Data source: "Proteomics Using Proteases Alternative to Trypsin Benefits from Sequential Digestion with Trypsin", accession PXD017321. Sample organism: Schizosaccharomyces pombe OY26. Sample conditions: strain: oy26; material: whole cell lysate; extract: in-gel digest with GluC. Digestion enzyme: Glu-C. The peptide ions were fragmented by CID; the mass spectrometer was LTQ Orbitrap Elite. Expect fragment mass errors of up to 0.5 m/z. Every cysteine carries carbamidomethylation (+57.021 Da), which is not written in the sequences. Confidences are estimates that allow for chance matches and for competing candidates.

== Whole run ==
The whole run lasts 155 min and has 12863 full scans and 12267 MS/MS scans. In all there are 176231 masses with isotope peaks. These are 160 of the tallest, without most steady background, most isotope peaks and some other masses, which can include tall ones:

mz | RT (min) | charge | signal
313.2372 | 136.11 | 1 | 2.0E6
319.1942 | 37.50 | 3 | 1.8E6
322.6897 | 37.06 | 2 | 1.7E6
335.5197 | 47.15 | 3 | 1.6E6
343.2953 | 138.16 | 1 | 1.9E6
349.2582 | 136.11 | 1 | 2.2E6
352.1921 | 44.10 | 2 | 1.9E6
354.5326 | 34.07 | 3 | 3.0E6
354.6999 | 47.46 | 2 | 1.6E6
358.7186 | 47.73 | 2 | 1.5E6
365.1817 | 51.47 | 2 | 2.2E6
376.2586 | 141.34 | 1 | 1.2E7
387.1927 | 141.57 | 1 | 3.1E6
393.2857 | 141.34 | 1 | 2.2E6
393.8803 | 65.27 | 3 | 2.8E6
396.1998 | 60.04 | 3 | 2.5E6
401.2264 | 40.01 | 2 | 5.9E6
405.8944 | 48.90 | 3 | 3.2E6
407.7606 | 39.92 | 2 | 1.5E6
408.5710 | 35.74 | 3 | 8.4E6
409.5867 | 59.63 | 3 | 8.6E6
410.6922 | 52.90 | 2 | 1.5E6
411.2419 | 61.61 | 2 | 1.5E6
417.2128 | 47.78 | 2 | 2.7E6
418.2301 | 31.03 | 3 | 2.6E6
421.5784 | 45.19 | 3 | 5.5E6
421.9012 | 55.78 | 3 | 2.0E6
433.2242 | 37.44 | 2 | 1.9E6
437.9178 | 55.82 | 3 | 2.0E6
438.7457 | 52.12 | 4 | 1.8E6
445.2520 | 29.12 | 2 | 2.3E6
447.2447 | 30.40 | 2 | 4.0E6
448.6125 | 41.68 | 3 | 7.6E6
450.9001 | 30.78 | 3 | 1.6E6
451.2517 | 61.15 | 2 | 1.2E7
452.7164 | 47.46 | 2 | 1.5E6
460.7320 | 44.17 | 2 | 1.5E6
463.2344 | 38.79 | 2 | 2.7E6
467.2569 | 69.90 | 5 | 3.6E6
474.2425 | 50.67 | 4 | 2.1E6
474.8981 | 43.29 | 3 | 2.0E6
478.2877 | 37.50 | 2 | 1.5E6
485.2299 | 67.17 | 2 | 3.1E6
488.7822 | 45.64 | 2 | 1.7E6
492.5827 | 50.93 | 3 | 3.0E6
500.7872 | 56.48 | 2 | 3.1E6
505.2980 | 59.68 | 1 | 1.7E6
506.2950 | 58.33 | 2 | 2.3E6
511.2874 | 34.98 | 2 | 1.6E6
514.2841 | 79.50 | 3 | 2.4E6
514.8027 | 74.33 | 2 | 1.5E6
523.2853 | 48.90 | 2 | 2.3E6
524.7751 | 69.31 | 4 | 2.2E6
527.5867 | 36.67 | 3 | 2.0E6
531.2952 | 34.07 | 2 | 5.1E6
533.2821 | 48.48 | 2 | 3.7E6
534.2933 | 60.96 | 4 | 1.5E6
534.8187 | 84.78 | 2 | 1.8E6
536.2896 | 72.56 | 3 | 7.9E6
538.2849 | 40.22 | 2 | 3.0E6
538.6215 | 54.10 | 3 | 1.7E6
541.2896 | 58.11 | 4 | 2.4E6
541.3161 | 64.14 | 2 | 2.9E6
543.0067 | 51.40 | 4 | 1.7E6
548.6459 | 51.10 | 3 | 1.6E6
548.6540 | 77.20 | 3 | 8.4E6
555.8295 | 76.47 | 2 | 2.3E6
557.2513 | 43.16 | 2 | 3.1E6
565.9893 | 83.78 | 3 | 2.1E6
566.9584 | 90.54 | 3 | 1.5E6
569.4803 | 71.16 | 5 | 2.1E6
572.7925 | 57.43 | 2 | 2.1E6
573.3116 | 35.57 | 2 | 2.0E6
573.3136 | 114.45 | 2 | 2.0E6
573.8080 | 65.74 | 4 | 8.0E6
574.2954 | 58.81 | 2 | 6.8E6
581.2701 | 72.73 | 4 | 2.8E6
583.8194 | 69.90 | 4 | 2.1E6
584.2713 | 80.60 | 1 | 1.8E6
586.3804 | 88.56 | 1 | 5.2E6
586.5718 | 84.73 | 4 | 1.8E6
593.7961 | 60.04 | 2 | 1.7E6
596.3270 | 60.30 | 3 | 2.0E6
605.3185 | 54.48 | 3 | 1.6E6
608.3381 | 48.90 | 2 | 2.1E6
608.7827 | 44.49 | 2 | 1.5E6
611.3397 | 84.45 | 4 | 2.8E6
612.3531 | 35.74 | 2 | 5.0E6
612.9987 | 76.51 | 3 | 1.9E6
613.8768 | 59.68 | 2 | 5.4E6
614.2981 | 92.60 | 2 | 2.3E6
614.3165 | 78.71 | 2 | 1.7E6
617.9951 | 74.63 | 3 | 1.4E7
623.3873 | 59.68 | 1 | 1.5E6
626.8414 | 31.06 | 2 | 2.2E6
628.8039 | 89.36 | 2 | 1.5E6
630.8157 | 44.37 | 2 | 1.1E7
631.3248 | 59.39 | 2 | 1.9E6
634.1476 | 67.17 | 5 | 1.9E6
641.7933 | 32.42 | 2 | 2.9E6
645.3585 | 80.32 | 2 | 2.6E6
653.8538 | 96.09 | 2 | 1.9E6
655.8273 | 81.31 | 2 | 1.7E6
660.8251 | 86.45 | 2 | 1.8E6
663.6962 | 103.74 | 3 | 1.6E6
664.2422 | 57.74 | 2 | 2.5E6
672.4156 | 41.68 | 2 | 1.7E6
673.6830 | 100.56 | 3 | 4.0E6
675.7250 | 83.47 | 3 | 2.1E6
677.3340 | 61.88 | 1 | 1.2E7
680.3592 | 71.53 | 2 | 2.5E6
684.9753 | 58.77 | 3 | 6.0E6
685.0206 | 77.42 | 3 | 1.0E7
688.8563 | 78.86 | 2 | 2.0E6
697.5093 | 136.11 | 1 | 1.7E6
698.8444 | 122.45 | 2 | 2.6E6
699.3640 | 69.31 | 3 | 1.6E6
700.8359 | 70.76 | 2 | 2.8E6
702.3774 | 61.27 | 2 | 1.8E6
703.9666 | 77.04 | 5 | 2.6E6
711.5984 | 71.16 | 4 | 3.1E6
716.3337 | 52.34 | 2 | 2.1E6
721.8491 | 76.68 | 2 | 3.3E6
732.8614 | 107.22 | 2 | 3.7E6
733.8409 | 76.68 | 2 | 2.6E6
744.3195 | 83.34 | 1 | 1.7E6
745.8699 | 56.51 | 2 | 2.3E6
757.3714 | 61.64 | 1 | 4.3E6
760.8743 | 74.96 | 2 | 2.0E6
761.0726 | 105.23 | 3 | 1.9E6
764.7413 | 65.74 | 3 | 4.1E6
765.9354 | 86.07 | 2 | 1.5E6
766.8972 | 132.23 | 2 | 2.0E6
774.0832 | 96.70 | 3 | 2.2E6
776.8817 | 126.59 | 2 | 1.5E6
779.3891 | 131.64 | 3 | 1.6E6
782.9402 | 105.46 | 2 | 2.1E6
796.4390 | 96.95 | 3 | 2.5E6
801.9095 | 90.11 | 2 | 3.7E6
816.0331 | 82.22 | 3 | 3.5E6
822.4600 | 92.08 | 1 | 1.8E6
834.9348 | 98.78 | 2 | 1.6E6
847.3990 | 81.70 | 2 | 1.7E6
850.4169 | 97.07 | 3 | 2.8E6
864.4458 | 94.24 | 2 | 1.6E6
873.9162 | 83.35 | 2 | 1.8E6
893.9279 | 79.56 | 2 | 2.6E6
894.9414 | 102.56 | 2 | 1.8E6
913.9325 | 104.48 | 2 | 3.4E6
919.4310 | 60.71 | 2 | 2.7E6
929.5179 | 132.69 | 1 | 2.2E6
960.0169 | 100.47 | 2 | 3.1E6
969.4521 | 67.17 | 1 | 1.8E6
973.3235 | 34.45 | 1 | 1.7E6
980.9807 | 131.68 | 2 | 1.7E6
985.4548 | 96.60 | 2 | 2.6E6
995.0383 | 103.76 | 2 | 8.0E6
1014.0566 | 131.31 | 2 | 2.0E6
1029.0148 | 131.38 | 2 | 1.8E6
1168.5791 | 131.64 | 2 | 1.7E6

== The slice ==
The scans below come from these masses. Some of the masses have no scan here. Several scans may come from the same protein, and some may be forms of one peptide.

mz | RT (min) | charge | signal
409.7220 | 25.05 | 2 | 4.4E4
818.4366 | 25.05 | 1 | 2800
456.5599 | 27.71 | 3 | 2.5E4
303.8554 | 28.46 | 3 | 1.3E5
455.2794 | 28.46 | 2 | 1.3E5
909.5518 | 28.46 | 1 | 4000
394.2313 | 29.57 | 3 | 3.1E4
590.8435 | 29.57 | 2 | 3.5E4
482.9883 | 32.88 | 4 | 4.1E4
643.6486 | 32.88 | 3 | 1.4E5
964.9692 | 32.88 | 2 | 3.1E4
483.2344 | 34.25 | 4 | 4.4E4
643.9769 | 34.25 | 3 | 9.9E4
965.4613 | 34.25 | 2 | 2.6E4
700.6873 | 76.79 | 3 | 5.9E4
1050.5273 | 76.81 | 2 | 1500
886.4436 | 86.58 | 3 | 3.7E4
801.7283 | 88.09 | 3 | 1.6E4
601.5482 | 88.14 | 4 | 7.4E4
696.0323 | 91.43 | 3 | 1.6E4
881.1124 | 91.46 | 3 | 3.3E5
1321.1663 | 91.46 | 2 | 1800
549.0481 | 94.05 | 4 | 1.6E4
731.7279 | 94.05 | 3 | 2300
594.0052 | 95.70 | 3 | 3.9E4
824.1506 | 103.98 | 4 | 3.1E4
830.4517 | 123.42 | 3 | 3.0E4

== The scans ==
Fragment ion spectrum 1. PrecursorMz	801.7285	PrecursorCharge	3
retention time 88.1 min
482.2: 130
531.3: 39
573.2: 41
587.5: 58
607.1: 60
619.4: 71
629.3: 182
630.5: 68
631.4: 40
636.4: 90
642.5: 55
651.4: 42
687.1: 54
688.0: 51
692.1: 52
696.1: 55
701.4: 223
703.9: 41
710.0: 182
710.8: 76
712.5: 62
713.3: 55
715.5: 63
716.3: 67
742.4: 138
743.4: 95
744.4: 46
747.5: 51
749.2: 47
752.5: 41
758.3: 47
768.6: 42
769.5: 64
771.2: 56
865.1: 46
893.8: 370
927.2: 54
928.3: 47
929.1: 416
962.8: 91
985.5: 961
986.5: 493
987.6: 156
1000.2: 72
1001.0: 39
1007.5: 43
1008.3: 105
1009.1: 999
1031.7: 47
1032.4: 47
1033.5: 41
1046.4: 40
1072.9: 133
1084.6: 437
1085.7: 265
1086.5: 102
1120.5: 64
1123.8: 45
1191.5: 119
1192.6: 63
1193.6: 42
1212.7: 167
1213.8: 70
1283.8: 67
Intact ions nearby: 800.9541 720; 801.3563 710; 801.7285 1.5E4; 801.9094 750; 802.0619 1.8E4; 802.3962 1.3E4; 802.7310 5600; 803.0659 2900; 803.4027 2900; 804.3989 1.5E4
Annotation:
482.2 → y4
629.3 → y5 +F
742.4 → y6 +L
985.5 → y8 +WG
1084.6 → y9 +V
1212.7 → y10 +K
1283.8 → y11 +A
642.5 → y11²⁺
1008.3 → y18²⁺
1072.9 → y19²⁺ +K
619.4 → b6
1007.5 → b10
1120.5 → b11 +L
1191.5 → b12 +A
710.0 → b14²⁺ +KV
986.5 → y8+i
1085.7 → y9+i
1192.6 → b12+i
1213.8 → y10+i
Matches: {"GTTKCAGCGNLAKVWGLFGRSY": "confident, 99%"}
From: Putative proline--tRNA ligase C19C7.06 (prs1, O60155)

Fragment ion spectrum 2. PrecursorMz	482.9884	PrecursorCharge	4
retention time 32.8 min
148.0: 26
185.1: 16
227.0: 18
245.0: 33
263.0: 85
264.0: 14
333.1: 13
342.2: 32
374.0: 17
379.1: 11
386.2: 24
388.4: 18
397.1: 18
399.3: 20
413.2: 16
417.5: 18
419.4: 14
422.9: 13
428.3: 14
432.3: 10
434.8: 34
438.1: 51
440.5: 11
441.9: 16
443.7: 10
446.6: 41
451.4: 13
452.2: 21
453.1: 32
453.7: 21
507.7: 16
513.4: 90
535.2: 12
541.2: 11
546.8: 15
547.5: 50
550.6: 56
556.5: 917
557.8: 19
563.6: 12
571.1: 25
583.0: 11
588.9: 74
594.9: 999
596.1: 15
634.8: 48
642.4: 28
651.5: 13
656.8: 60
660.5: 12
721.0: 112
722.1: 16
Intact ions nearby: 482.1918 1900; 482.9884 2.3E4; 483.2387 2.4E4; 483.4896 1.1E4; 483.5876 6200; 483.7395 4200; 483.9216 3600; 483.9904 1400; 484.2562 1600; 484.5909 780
Annotation:
148.0 → y1 +E
263.0 → y2 +D
642.4 → b6
721.0 → b13²⁺
556.5 → b15³⁺ +PE
594.9 → b16³⁺ +D
245.0 → y2-H2O
342.2 → a3
513.4 → b9²⁺ or b14³⁺
Matches: {"IKKNSARQVNGDEPEDE": "confident, 99%"}
From: Putative proline--tRNA ligase C19C7.06 (prs1, O60155)

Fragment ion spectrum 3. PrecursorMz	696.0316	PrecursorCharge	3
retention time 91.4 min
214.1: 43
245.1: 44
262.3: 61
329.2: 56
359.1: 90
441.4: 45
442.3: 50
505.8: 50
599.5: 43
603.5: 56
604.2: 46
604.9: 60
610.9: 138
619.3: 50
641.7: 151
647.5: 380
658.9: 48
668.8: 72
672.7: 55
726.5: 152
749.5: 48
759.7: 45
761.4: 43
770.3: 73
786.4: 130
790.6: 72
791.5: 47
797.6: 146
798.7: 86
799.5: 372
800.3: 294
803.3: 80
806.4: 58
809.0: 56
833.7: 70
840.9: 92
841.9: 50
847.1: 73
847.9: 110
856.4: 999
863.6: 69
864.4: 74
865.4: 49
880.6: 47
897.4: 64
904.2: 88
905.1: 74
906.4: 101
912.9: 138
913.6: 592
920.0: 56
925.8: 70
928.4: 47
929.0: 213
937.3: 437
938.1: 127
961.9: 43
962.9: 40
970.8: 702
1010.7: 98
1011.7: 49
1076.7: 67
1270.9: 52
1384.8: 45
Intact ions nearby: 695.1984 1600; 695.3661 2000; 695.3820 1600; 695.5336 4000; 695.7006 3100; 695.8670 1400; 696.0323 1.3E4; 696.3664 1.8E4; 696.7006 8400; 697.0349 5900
Annotation:
937.3 → y17²⁺
214.1 → b2 +NV
329.2 → b3 +D
442.3 → b4 +I
897.4 → b9
1010.7 → b10 +L
505.8 → b10²⁺
799.5 → b15²⁺
856.4 → b16²⁺ +I
912.9 → b17²⁺ +N
647.5 → b18³⁺ +N
245.1 → y2-NH3
359.1 → y3-NH3
904.2 → b17-H2O²⁺
1011.7 → b10+i
Matches: {"NVDIKAKGALPVEDFINNE": "confident, 99%"}
From: NURS complex subunit pir2 (pir2, O94326)

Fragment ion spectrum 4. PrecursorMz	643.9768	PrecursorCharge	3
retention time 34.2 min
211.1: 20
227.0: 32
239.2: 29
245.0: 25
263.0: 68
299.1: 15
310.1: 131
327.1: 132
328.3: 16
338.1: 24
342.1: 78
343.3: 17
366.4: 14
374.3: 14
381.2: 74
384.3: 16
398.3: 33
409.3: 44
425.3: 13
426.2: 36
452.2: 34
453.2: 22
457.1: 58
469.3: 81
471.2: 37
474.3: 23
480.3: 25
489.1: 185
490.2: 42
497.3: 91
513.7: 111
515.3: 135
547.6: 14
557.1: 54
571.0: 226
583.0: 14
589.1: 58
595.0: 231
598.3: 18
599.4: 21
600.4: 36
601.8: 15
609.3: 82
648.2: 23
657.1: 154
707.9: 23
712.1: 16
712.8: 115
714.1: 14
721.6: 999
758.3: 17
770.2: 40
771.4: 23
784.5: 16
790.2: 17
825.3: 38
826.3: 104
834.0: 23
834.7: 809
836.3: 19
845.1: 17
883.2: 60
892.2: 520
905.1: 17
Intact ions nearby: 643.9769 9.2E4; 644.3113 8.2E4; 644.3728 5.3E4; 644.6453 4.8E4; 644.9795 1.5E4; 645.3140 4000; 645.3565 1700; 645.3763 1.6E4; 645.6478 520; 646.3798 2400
Annotation:
263.0 → y2 +DE
489.1 → y4 +PE
571.0 → b10²⁺
599.4 → b11²⁺ +G
657.1 → b12²⁺ +D
721.6 → b13²⁺ +E
834.7 → b15²⁺ +PE
892.2 → b16²⁺ +D
595.0 → b16³⁺
245.0 → y2-H2O
513.7 → b9²⁺ or b14³⁺
712.8 → b13-NH3²⁺ or b13-H2O²⁺
490.2 → y4+i
Matches: {"IKKNSARQVN[Deamidated]GDEPEDE": "tentative, 55%", "IKKN[Deamidated]SARQVNGDEPEDE": "doubtful, 30%", "something else": "doubtful, 15%"}
These differ only in where the modification sits.
From: Putative proline--tRNA ligase C19C7.06 (prs1, O60155)

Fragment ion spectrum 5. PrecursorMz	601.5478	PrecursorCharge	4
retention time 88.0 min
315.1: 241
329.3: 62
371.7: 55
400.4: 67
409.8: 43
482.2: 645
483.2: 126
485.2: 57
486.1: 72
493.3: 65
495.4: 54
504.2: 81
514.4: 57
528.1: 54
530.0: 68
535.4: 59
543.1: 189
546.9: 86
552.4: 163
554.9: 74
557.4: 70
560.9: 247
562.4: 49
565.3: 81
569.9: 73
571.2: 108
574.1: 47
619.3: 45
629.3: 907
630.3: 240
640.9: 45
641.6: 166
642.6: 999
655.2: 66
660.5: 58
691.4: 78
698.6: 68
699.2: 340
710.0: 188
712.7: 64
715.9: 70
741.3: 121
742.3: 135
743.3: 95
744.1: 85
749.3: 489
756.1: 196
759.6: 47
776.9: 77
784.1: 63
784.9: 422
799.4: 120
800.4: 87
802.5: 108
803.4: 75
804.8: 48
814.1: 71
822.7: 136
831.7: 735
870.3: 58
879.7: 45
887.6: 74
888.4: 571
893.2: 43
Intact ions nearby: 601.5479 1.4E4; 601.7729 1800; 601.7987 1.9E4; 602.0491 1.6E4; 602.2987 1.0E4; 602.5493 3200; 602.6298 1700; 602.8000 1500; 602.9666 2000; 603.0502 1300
The same neutral mass as scan 1, at another charge and at about the same time. The peaks in common include scan 1's b6, b14²⁺, y4, y5, y6 and y11²⁺.
Annotation:
482.2 → y4
629.3 → y5 +F
315.1 → y5²⁺
742.3 → y6 +L
799.4 → y7 +G
543.1 → y9²⁺ +VW
642.6 → y11²⁺ +AK
699.2 → y12²⁺ +L
756.1 → y13²⁺ +N
784.9 → y14²⁺ +G
749.3 → y20³⁺
619.3 → b6
504.2 → b10²⁺
560.9 → b11²⁺ +L
710.0 → b14²⁺ +AKV
831.7 → b16²⁺ +WG
888.4 → b17²⁺ +L
483.2 → y4+i
630.3 → y5+i
Matches: {"GTTKCAGCGNLAKVWGLFGRSY": "confident, 99%"}
From: Putative proline--tRNA ligase C19C7.06 (prs1, O60155)

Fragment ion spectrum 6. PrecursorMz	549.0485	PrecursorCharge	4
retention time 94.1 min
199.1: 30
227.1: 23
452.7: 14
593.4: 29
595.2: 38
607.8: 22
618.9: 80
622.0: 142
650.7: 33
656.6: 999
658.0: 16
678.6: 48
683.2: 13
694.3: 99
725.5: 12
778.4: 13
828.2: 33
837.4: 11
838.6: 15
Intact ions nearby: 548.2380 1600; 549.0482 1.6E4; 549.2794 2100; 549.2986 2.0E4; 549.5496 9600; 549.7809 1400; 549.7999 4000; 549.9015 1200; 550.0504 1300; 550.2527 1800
Annotation:
593.4 → y9²⁺
622.0 → y10²⁺ +G
678.6 → y11²⁺ +L
828.2 → y14²⁺ +VSL
595.2 → y15³⁺ +K
618.9 → y16³⁺ +A
656.6 → y17³⁺ +L
694.3 → y18³⁺ +L
227.1 → b2 +LL
725.5 → b7
838.6 → b8 +L
199.1 → a2
Matches: {"LLLAKVSLLGPDHFQEHFE": "confident, 99%"}
From: Probable acetolactate synthase small subunit (SPBC14C8.04, O60086)

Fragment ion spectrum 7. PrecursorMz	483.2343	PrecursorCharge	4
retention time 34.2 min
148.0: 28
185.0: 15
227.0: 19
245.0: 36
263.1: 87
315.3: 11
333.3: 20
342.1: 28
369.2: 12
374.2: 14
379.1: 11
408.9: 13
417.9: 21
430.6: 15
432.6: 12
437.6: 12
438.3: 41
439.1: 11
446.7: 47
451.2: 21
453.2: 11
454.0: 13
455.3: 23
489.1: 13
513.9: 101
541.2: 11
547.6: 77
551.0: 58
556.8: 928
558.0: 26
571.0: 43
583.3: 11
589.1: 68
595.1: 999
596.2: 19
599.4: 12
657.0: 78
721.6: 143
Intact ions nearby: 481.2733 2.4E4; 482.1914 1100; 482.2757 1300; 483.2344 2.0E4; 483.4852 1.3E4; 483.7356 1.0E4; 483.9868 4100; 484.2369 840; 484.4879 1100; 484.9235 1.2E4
Against scan 2, this peptide measures about 0.98 Da heavier. Shared peaks include scan 2's b15³⁺, b16³⁺, y1 and y2.
Annotation:
148.0 → y1 +E
263.1 → y2 +D
657.0 → b12²⁺
721.6 → b13²⁺ +E
556.8 → b15³⁺ +PE
595.1 → b16³⁺ +D
245.0 → y2-H2O
342.1 → a3
Matches: {"IKKNSARQVN[Deamidated]GDEPEDE": "tentative, 60%", "IKKN[Deamidated]SARQVNGDEPEDE": "doubtful, 30%"}
These differ only in where the modification sits.
From: Putative proline--tRNA ligase C19C7.06 (prs1, O60155)

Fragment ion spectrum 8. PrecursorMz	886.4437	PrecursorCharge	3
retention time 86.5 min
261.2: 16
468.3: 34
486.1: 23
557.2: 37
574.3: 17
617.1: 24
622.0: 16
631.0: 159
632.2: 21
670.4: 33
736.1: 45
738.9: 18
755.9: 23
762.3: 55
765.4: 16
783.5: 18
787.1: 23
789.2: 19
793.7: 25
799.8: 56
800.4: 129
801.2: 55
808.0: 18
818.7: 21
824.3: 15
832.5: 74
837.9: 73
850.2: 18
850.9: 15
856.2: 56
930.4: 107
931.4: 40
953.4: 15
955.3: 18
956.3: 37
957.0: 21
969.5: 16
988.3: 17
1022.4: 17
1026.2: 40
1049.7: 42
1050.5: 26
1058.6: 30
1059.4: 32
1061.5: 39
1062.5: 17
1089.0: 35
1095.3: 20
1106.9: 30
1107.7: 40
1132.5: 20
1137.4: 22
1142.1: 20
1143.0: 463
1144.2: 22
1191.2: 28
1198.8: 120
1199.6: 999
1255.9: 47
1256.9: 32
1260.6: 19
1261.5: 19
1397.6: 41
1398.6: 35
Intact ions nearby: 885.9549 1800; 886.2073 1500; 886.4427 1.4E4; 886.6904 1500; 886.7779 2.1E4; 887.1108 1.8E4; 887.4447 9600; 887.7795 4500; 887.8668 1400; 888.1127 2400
Annotation:
930.4 → y9
1058.6 → y10 +Q
1397.6 → y13 +PLE
631.0 → b12²⁺
736.1 → b14²⁺ +PL
800.4 → b15²⁺ +E
1049.7 → b20²⁺
1143.0 → b22²⁺ +DA
1198.8 → b23²⁺ +I
670.4 → b13-H2O²⁺
931.4 → y9+i
1398.6 → y13+i
Matches: {"KAPSM[Oxidation]GAKSLCIPLEQPSGEDAIIE": "confident, 99%"}
From: Putative proline--tRNA ligase C19C7.06 (prs1, O60155)

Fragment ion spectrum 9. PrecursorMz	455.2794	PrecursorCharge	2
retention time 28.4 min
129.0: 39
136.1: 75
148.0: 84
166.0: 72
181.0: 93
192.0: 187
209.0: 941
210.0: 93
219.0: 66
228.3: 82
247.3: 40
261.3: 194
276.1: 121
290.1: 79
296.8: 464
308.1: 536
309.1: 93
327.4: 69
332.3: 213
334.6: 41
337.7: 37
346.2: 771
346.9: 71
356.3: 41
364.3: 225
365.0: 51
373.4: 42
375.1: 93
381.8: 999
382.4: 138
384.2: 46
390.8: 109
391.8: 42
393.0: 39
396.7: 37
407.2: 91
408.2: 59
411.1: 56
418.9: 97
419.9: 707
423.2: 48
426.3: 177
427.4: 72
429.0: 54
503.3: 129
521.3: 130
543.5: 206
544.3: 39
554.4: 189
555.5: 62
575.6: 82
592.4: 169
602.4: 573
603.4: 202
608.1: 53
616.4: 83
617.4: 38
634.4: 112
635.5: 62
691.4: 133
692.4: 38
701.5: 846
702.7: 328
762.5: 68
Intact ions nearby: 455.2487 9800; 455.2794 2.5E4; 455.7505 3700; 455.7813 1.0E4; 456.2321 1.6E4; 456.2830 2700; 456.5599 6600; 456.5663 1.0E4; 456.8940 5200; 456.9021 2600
Annotation:
148.0 → y1 +E
276.1 → y2 +K
375.1 → y3 +V
503.3 → y4 +K
602.4 → y5 +V
701.5 → y6 +V
419.9 → y7²⁺ +H
209.0 → b2 +AH
308.1 → b3 +V
407.2 → b4 +V
634.4 → b6 +KV
762.5 → b7 +K
381.8 → b7²⁺
290.1 → b3-H2O
616.4 → b6-H2O
181.0 → a2
603.4 → y5+i
702.7 → y6+i
Matches: {"AHVVKVKE": "confident, 99%"}
From: Putative proline--tRNA ligase C19C7.06 (prs1, O60155)

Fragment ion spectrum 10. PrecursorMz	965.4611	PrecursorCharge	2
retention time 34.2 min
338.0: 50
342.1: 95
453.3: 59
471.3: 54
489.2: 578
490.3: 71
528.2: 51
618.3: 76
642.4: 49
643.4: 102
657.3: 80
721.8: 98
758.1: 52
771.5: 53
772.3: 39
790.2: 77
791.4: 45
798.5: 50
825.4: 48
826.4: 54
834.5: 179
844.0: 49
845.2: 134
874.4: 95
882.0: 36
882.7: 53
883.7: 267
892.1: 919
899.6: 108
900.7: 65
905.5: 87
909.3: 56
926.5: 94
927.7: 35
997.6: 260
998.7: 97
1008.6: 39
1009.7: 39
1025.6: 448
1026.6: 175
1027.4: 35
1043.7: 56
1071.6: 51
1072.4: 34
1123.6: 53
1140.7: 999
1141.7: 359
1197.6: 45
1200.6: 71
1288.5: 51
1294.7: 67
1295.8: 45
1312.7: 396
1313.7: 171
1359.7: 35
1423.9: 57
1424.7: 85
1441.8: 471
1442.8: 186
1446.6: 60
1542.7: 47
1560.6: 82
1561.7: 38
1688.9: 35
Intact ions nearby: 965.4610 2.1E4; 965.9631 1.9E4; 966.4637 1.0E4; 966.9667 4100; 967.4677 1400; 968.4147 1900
Annotation:
489.2 → y4
618.3 → y5 +E
790.2 → y7 +GD
905.5 → y8 +N[Deamidated]
1288.5 → y11 +RQV
1359.7 → y12 +A
1446.6 → y13 +S
1560.6 → y14 +N
845.2 → y15²⁺ +K
642.4 → b6
798.5 → b7 +R
926.5 → b8 +Q
1025.6 → b9 +V
1140.7 → b10 +N[Deamidated]
1197.6 → b11 +G
1312.7 → b12 +D
1441.8 → b13 +E
834.5 → b15²⁺ +PE
892.1 → b16²⁺ +D
471.3 → y4-H2O
1542.7 → y14-H2O
1008.6 → b9-NH3
1123.6 → b10-NH3
1294.7 → b12-H2O
1424.7 → b13-NH3
997.6 → a9
490.3 → y4+i
791.4 → y7+i
1026.6 → b9+i
1141.7 → b10+i
1313.7 → b12+i
1442.8 → b13+i
1561.7 → y14+i
Matches: {"IKKNSARQVN[Deamidated]GDEPEDE": "confident, 98%"}
From: Putative proline--tRNA ligase C19C7.06 (prs1, O60155)

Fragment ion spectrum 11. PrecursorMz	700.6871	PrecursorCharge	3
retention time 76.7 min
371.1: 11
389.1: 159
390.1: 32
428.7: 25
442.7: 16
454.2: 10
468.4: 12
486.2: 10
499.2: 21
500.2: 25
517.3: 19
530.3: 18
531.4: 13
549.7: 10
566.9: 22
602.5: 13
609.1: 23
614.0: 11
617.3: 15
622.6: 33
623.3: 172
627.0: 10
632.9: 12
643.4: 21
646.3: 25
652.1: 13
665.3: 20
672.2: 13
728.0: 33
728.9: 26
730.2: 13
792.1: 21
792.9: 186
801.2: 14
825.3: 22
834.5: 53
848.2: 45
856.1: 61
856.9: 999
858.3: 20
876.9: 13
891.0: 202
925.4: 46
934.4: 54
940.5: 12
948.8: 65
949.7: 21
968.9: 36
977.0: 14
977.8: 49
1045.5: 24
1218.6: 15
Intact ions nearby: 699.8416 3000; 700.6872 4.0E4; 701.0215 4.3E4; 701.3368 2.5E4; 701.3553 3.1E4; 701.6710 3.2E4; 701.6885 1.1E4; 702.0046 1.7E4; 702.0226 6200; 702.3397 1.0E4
Annotation:
389.1 → y4
646.3 → y6 +EQ
643.4 → b7
623.3 → b12²⁺
728.0 → b14²⁺ +PL
792.9 → b15²⁺ +E
856.9 → b16²⁺ +Q
948.8 → b18²⁺ +PS
499.2 → y5-H2O
500.2 → y5-NH3
390.1 → y4+i
Matches: {"KAPSMGAKSLCIPLEQPSGE": "fairly confident, 90%"}
From: Putative proline--tRNA ligase C19C7.06 (prs1, O60155)

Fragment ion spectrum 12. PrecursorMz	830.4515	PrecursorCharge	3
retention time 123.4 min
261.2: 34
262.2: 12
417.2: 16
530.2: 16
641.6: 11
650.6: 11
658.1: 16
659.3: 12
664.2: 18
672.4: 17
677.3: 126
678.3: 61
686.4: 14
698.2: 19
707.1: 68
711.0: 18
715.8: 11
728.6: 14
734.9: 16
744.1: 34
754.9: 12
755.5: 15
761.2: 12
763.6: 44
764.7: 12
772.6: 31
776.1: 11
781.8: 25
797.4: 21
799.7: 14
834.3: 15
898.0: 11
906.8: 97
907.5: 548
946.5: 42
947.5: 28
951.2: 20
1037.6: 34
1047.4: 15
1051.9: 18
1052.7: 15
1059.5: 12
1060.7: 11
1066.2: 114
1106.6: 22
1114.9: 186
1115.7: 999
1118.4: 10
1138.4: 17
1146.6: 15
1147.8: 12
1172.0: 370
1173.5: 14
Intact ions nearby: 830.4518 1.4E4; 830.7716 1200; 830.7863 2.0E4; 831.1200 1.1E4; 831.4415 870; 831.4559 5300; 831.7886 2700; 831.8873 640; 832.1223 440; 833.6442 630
Annotation:
261.2 → y2 +LE
677.3 → y6
772.6 → b14²⁺
907.5 → b16²⁺ +LR
1114.9 → b20²⁺
1172.0 → b21²⁺ +L
781.8 → b21³⁺
707.1 → b13-H2O²⁺
763.6 → b14-H2O²⁺
678.3 → y6+i
Matches: {"LTATPDRVDNFLSLLRPYGVLE": "confident, 99%"}
From: Probable acetolactate synthase small subunit (SPBC14C8.04, O60086)

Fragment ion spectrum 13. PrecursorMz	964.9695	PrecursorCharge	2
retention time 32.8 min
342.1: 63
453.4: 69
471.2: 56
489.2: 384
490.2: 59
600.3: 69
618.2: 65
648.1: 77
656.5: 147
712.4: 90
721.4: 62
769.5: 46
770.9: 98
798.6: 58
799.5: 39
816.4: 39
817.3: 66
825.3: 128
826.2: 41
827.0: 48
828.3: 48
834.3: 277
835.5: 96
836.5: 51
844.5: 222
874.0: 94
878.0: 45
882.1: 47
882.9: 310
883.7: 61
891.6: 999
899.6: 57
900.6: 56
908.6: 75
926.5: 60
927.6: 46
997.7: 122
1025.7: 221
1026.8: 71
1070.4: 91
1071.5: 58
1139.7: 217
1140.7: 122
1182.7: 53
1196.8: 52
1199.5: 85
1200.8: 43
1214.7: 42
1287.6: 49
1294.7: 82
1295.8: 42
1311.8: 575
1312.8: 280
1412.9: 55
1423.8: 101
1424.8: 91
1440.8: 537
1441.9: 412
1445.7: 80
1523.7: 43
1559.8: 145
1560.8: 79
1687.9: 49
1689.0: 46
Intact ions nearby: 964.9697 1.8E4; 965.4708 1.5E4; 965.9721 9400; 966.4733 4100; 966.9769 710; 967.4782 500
Against scan 10, the neutral mass is about 0.98 Da lighter. Shared peaks include that scan's b7, b8, b9, b15²⁺, b16²⁺, y4 and y5.
Annotation:
489.2 → y4
618.2 → y5 +E
1287.6 → y11
1445.7 → y13 +SA
1559.8 → y14 +N
1687.9 → y15 +K
844.5 → y15²⁺
798.6 → b7
926.5 → b8 +Q
1025.7 → b9 +V
1139.7 → b10 +N
1196.8 → b11 +G
1311.8 → b12 +D
656.5 → b12²⁺
1440.8 → b13 +E
769.5 → b14²⁺ +P
834.3 → b15²⁺ +E
891.6 → b16²⁺ +D
471.2 → y4-H2O
600.3 → y5-H2O
899.6 → y16-H2O²⁺
908.6 → b8-H2O
1294.7 → b12-NH3
1423.8 → b13-NH3
997.7 → a9
1412.9 → a13
490.2 → y4+i
799.5 → b7+i
1026.8 → b9+i
1140.7 → b10+i
1295.8 → b12-NH3+i
1312.8 → b12+i
1424.8 → b13-NH3+i
1441.9 → b13+i
1560.8 → y14+i
1689.0 → y15+i
Matches: {"IKKNSARQVNGDEPEDE": "confident, 99%"}
From: Putative proline--tRNA ligase C19C7.06 (prs1, O60155)

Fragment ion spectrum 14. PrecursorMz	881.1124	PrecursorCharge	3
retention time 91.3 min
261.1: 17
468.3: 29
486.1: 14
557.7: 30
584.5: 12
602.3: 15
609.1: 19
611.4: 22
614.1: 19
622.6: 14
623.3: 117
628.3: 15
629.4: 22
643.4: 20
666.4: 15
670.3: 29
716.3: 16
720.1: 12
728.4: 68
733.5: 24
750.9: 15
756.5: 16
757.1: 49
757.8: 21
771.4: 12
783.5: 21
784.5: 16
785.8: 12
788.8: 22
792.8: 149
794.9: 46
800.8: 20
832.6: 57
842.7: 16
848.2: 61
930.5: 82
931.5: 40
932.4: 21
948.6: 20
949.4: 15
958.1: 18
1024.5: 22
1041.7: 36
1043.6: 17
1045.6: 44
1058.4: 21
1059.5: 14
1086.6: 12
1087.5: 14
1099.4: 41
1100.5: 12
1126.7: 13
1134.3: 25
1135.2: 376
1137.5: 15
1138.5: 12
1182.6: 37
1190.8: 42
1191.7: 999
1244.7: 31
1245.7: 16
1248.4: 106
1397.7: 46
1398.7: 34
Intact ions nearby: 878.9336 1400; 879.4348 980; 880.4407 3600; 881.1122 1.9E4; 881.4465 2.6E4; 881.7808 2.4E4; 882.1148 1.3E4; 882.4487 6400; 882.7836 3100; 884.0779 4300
Against scan 8, the neutral mass is about 15.99 Da lighter. Recurring here: scan 8's y9, y10 and y13. Moved by the same mass, divided by the ion's charge: scan 8's b12²⁺ to 623.3, b15²⁺ to 792.8.
Annotation:
930.5 → y9
1058.4 → y10 +Q
1397.7 → y13 +PLE
643.4 → b7
1244.7 → b12
623.3 → b12²⁺
792.8 → b15²⁺ +PLE
1099.4 → b21²⁺
783.5 → b15-H2O²⁺
931.5 → y9+i
1059.5 → y10+i
1245.7 → b12+i
1398.7 → y13+i
Matches: {"KAPSMGAKSLCIPLEQPSGEDAIIE": "fairly confident, 90%"}
From: Putative proline--tRNA ligase C19C7.06 (prs1, O60155)

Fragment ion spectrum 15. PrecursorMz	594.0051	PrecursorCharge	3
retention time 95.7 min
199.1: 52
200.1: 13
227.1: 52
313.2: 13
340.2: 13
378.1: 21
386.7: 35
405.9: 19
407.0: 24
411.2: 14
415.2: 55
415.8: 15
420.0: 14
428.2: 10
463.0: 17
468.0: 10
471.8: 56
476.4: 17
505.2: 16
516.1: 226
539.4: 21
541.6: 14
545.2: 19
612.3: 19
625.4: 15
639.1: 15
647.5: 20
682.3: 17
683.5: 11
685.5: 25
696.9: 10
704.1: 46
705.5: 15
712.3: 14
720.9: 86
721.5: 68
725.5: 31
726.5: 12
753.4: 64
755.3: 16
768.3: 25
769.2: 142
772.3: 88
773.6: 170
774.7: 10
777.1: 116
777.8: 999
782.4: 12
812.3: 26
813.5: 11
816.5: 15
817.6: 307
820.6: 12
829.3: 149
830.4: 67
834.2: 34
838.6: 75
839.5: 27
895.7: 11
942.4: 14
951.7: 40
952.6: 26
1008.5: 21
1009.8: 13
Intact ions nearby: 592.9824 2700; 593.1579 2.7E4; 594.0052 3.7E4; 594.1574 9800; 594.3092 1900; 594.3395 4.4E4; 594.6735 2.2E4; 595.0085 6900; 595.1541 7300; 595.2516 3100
Relative to scan 6, this peptide measures about 413.17 Da lighter. The peaks in common include scan 6's b2, b7 and b8. Moved by the same mass, divided by the ion's charge: that scan's y9²⁺ to 386.7 (y6²⁺ here), y10²⁺ to 415.2 (y7²⁺ here), y11²⁺ to 471.8 (y8²⁺ here).
Annotation:
772.3 → y6
386.7 → y6²⁺
829.3 → y7 +G
415.2 → y7²⁺
471.8 → y8²⁺ +L
685.5 → y12²⁺
720.9 → y13²⁺ +A
777.8 → y14²⁺ +L
834.2 → y15²⁺ +L
227.1 → b2 +LL
539.4 → b5 +LAK
725.5 → b7 +VS
838.6 → b8 +L
951.7 → b9 +L
1008.5 → b10 +G
753.4 → b14²⁺
812.3 → y7-NH3
769.2 → y14-NH3²⁺
199.1 → a2
726.5 → b7+i
813.5 → y7-NH3+i
830.4 → y7+i
839.5 → b8+i
952.6 → b9+i
Matches: {"LLLAKVSLLGPDHFQE": "confident, 99%"}
From: Probable acetolactate synthase small subunit (SPBC14C8.04, O60086)

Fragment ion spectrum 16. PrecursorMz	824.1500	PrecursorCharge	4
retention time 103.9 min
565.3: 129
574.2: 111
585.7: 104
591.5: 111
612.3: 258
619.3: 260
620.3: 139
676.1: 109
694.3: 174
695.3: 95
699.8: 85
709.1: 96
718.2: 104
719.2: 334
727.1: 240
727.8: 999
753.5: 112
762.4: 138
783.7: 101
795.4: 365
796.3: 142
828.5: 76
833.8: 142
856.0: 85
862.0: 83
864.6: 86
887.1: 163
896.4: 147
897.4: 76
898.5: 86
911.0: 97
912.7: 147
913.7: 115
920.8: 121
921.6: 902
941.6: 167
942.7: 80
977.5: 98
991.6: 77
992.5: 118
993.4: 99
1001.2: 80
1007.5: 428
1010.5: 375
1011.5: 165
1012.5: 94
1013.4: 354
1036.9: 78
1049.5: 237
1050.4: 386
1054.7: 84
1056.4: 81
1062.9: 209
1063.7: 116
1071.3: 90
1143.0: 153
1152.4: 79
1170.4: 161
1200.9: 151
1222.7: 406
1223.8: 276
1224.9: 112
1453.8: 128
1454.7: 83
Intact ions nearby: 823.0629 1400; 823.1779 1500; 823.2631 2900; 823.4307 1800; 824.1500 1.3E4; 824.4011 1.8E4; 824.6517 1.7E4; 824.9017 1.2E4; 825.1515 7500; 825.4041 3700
Annotation:
565.3 → y4
694.3 → y5 +E
795.4 → y6 +T
896.4 → y7 +T
1010.5 → y8 +N
1170.4 → y9 +C
585.7 → y9²⁺
619.3 → b5
864.6 → b15²⁺
1062.9 → b18²⁺ +IPW
1143.0 → b19²⁺ +C
992.5 → y8-H2O
1152.4 → y9-H2O
620.3 → b5+i
695.3 → y5+i
796.3 → y6+i
897.4 → y7+i
1011.5 → y8+i
Matches: {"WADFVPALNKKNIVMIPWCNTTECEKE": "confident, 99%"}
From: Putative proline--tRNA ligase C19C7.06 (prs1, O60155)

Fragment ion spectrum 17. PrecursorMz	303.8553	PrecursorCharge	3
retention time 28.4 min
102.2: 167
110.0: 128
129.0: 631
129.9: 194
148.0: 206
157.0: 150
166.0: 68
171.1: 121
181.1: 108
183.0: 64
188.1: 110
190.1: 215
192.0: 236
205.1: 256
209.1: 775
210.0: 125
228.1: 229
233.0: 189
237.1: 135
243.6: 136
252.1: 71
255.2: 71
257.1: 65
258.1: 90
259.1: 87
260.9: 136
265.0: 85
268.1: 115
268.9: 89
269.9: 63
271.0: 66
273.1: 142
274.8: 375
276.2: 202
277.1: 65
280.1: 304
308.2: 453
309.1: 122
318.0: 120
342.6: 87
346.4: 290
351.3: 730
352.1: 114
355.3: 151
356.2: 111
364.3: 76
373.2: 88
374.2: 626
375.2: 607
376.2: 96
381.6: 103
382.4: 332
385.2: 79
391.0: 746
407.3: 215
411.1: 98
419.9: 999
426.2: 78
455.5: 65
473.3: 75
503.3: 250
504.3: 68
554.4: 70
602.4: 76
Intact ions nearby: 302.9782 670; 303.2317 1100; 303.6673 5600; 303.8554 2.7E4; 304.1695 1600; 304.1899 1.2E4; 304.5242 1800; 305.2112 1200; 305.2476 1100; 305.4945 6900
Same neutral mass as scan 9, in a different charge state and at about the same time. Shared peaks include that scan's b3, b4, y1, y2, y3, y4, y5 and y7²⁺.
Annotation:
148.0 → y1 +E
276.2 → y2 +K
375.2 → y3 +V
503.3 → y4 +K
252.1 → y4²⁺
602.4 → y5 +V
351.3 → y6²⁺ +V
419.9 → y7²⁺ +H
209.1 → b2 +AH
308.2 → b3 +V
407.3 → b4 +V
318.0 → b6²⁺ +KV
181.1 → a2
280.1 → a3
110.0 → Imm-H
376.2 → y3+i
504.3 → y4+i
Matches: {"AHVVKVKE": "confident, 99%"}
From: Putative proline--tRNA ligase C19C7.06 (prs1, O60155)

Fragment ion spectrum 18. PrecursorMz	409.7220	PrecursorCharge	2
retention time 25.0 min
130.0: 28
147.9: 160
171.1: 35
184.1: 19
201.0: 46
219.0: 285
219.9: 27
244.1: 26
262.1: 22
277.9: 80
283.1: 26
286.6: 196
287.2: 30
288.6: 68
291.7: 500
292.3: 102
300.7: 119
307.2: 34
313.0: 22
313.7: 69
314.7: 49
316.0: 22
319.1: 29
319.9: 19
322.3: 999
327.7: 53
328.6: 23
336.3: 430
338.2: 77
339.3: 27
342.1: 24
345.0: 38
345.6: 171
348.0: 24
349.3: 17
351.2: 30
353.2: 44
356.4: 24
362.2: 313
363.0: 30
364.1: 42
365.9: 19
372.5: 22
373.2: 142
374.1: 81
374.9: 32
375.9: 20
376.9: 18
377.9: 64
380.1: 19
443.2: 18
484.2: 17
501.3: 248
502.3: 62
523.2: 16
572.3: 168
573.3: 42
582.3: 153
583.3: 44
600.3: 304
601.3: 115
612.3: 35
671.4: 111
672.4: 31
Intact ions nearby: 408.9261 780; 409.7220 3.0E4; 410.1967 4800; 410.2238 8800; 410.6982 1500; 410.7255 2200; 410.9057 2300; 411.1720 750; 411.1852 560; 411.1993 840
Annotation:
147.9 → y1 +E
219.0 → y2 +A
244.1 → b2 +RS
373.2 → b3 +E
501.3 → b4 +K
600.3 → b5 +V
300.7 → b5²⁺
671.4 → b6 +A
336.3 → b6²⁺
130.0 → y1-H2O
484.2 → b4-NH3
582.3 → b5-H2O
572.3 → a5
502.3 → b4+i
601.3 → b5+i
672.4 → b6+i
Matches: {"RSEKVAE": "confident, 99%"}
From: Probable acetolactate synthase small subunit (SPBC14C8.04, O60086)

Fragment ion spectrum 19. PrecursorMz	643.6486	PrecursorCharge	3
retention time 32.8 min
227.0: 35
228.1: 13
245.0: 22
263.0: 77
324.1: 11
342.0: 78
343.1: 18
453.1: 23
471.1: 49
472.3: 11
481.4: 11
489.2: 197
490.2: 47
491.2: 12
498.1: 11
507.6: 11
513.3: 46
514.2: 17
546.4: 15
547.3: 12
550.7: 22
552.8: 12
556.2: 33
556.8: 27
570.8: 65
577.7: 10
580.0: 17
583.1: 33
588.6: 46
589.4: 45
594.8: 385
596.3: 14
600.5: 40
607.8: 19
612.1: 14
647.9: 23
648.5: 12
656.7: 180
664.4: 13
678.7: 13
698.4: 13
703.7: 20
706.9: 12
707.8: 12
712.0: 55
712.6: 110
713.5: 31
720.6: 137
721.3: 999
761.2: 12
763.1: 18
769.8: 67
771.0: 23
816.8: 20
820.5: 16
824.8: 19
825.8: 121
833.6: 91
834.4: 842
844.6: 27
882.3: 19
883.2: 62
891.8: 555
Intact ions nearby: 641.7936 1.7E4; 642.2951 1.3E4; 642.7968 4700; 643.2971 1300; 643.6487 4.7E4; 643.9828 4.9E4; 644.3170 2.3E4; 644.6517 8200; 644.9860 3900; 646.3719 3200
Same neutral mass as scan 13, in a different charge state and at about the same time. The peaks in common include scan 13's b12²⁺, b15²⁺, b16²⁺, y4 and y15²⁺.
Annotation:
263.0 → y2 +DE
489.2 → y4 +PE
844.6 → y15²⁺
656.7 → b12²⁺
721.3 → b13²⁺ +E
834.4 → b15²⁺ +PE
891.8 → b16²⁺ +D
594.8 → b16³⁺
245.0 → y2-H2O
471.1 → y4-H2O
825.8 → b15-NH3²⁺
472.3 → y4-H2O+i
490.2 → y4+i
Matches: {"IKKNSARQVNGDEPEDE": "confident, 99%"}
From: Putative proline--tRNA ligase C19C7.06 (prs1, O60155)

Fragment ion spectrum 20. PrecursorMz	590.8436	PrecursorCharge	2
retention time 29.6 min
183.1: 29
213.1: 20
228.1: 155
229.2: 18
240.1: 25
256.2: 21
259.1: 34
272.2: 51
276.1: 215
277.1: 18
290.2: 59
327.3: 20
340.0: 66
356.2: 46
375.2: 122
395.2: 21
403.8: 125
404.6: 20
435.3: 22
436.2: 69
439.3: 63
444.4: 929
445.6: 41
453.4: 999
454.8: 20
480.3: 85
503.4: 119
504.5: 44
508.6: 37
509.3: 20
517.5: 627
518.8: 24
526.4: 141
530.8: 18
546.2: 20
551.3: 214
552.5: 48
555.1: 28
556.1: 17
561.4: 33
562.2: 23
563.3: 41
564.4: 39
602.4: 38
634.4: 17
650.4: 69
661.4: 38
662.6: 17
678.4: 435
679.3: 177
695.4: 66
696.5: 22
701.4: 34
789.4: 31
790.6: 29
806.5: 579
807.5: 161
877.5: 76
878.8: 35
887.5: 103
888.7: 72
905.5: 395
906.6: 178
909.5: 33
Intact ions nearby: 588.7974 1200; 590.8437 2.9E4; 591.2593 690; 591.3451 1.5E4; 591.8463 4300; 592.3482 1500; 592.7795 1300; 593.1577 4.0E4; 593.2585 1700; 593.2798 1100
Against scan 9, this peptide measures about 271.13 Da heavier. The peaks in common include that scan's y2, y3, y4, y5 and y6. Moved by the same mass, divided by the ion's charge: that scan's b2 to 480.3 (b4 here), b4 to 678.4 (b6 here), b6 to 905.5 (b8 here), b7²⁺ to 517.5 (b9²⁺ here).
Annotation:
276.1 → y2 +KE
375.2 → y3 +V
503.4 → y4 +K
602.4 → y5 +V
701.4 → y6 +V
909.5 → y8 +AH
272.2 → b2 +RD
480.3 → b4 +AH
678.4 → b6 +VV
806.5 → b7 +K
403.8 → b7²⁺
905.5 → b8 +V
453.4 → b8²⁺
517.5 → b9²⁺ +K
259.1 → y2-NH3
661.4 → b6-NH3
789.4 → b7-NH3
887.5 → b8-H2O
551.3 → a5
650.4 → a6
504.5 → y4+i
679.3 → b6+i
807.5 → b7+i
906.6 → b8+i
Matches: {"RDAHVVKVKE": "confident, 99%"}
From: Putative proline--tRNA ligase C19C7.06 (prs1, O60155)

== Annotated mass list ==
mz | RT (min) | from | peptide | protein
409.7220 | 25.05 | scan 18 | RSEKVAE | SPBC14C8.04
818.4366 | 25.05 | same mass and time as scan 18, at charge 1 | RSEKVAE | SPBC14C8.04
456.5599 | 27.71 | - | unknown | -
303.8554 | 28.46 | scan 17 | AHVVKVKE | prs1
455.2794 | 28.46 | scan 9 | AHVVKVKE | prs1
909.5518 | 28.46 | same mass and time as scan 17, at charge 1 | AHVVKVKE | prs1
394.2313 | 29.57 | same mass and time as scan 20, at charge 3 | RDAHVVKVKE | prs1
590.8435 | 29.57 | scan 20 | RDAHVVKVKE | prs1
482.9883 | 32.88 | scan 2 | IKKNSARQVNGDEPEDE | prs1
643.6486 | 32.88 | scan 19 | IKKNSARQVNGDEPEDE | prs1
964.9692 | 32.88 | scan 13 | IKKNSARQVNGDEPEDE | prs1
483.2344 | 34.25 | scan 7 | IKKNSARQVN[Deamidated]GDEPEDE (site uncertain) | prs1
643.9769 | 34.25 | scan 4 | IKKNSARQVN[Deamidated]GDEPEDE (site uncertain) | prs1
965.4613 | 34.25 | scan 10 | IKKNSARQVN[Deamidated]GDEPEDE | prs1
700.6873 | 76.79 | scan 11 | KAPSMGAKSLCIPLEQPSGE | prs1
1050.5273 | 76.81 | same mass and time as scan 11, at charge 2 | KAPSMGAKSLCIPLEQPSGE | prs1
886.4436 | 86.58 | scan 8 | KAPSM[Oxidation]GAKSLCIPLEQPSGEDAIIE | prs1
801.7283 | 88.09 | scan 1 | GTTKCAGCGNLAKVWGLFGRSY | prs1
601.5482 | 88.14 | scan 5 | GTTKCAGCGNLAKVWGLFGRSY | prs1
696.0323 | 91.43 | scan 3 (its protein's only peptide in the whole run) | NVDIKAKGALPVEDFINNE | pir2 (rests on one peptide)
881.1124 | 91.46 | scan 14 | KAPSMGAKSLCIPLEQPSGEDAIIE | prs1
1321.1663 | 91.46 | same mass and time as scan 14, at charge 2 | KAPSMGAKSLCIPLEQPSGEDAIIE | prs1
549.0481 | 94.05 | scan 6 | LLLAKVSLLGPDHFQEHFE | SPBC14C8.04
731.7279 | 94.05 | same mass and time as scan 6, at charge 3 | LLLAKVSLLGPDHFQEHFE | SPBC14C8.04
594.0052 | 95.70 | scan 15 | LLLAKVSLLGPDHFQE | SPBC14C8.04
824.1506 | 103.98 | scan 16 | WADFVPALNKKNIVMIPWCNTTECEKE | prs1
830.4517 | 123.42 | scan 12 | LTATPDRVDNFLSLLRPYGVLE | SPBC14C8.04

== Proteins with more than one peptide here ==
- Scans 1, 2, 4, 5, 7, 8, 9, 10, 11, 13, 14, 16, 17, 19 and 20: 7 peptides of Putative proline--tRNA ligase C19C7.06 (prs1, O60155). These scans cover residues 616-716 of its 716 residues.
- Scans 6, 12, 15 and 18: 4 peptides of Probable acetolactate synthase small subunit (SPBC14C8.04, O60086). These scans cover residues 154-179 and 232-253 of its 289 residues.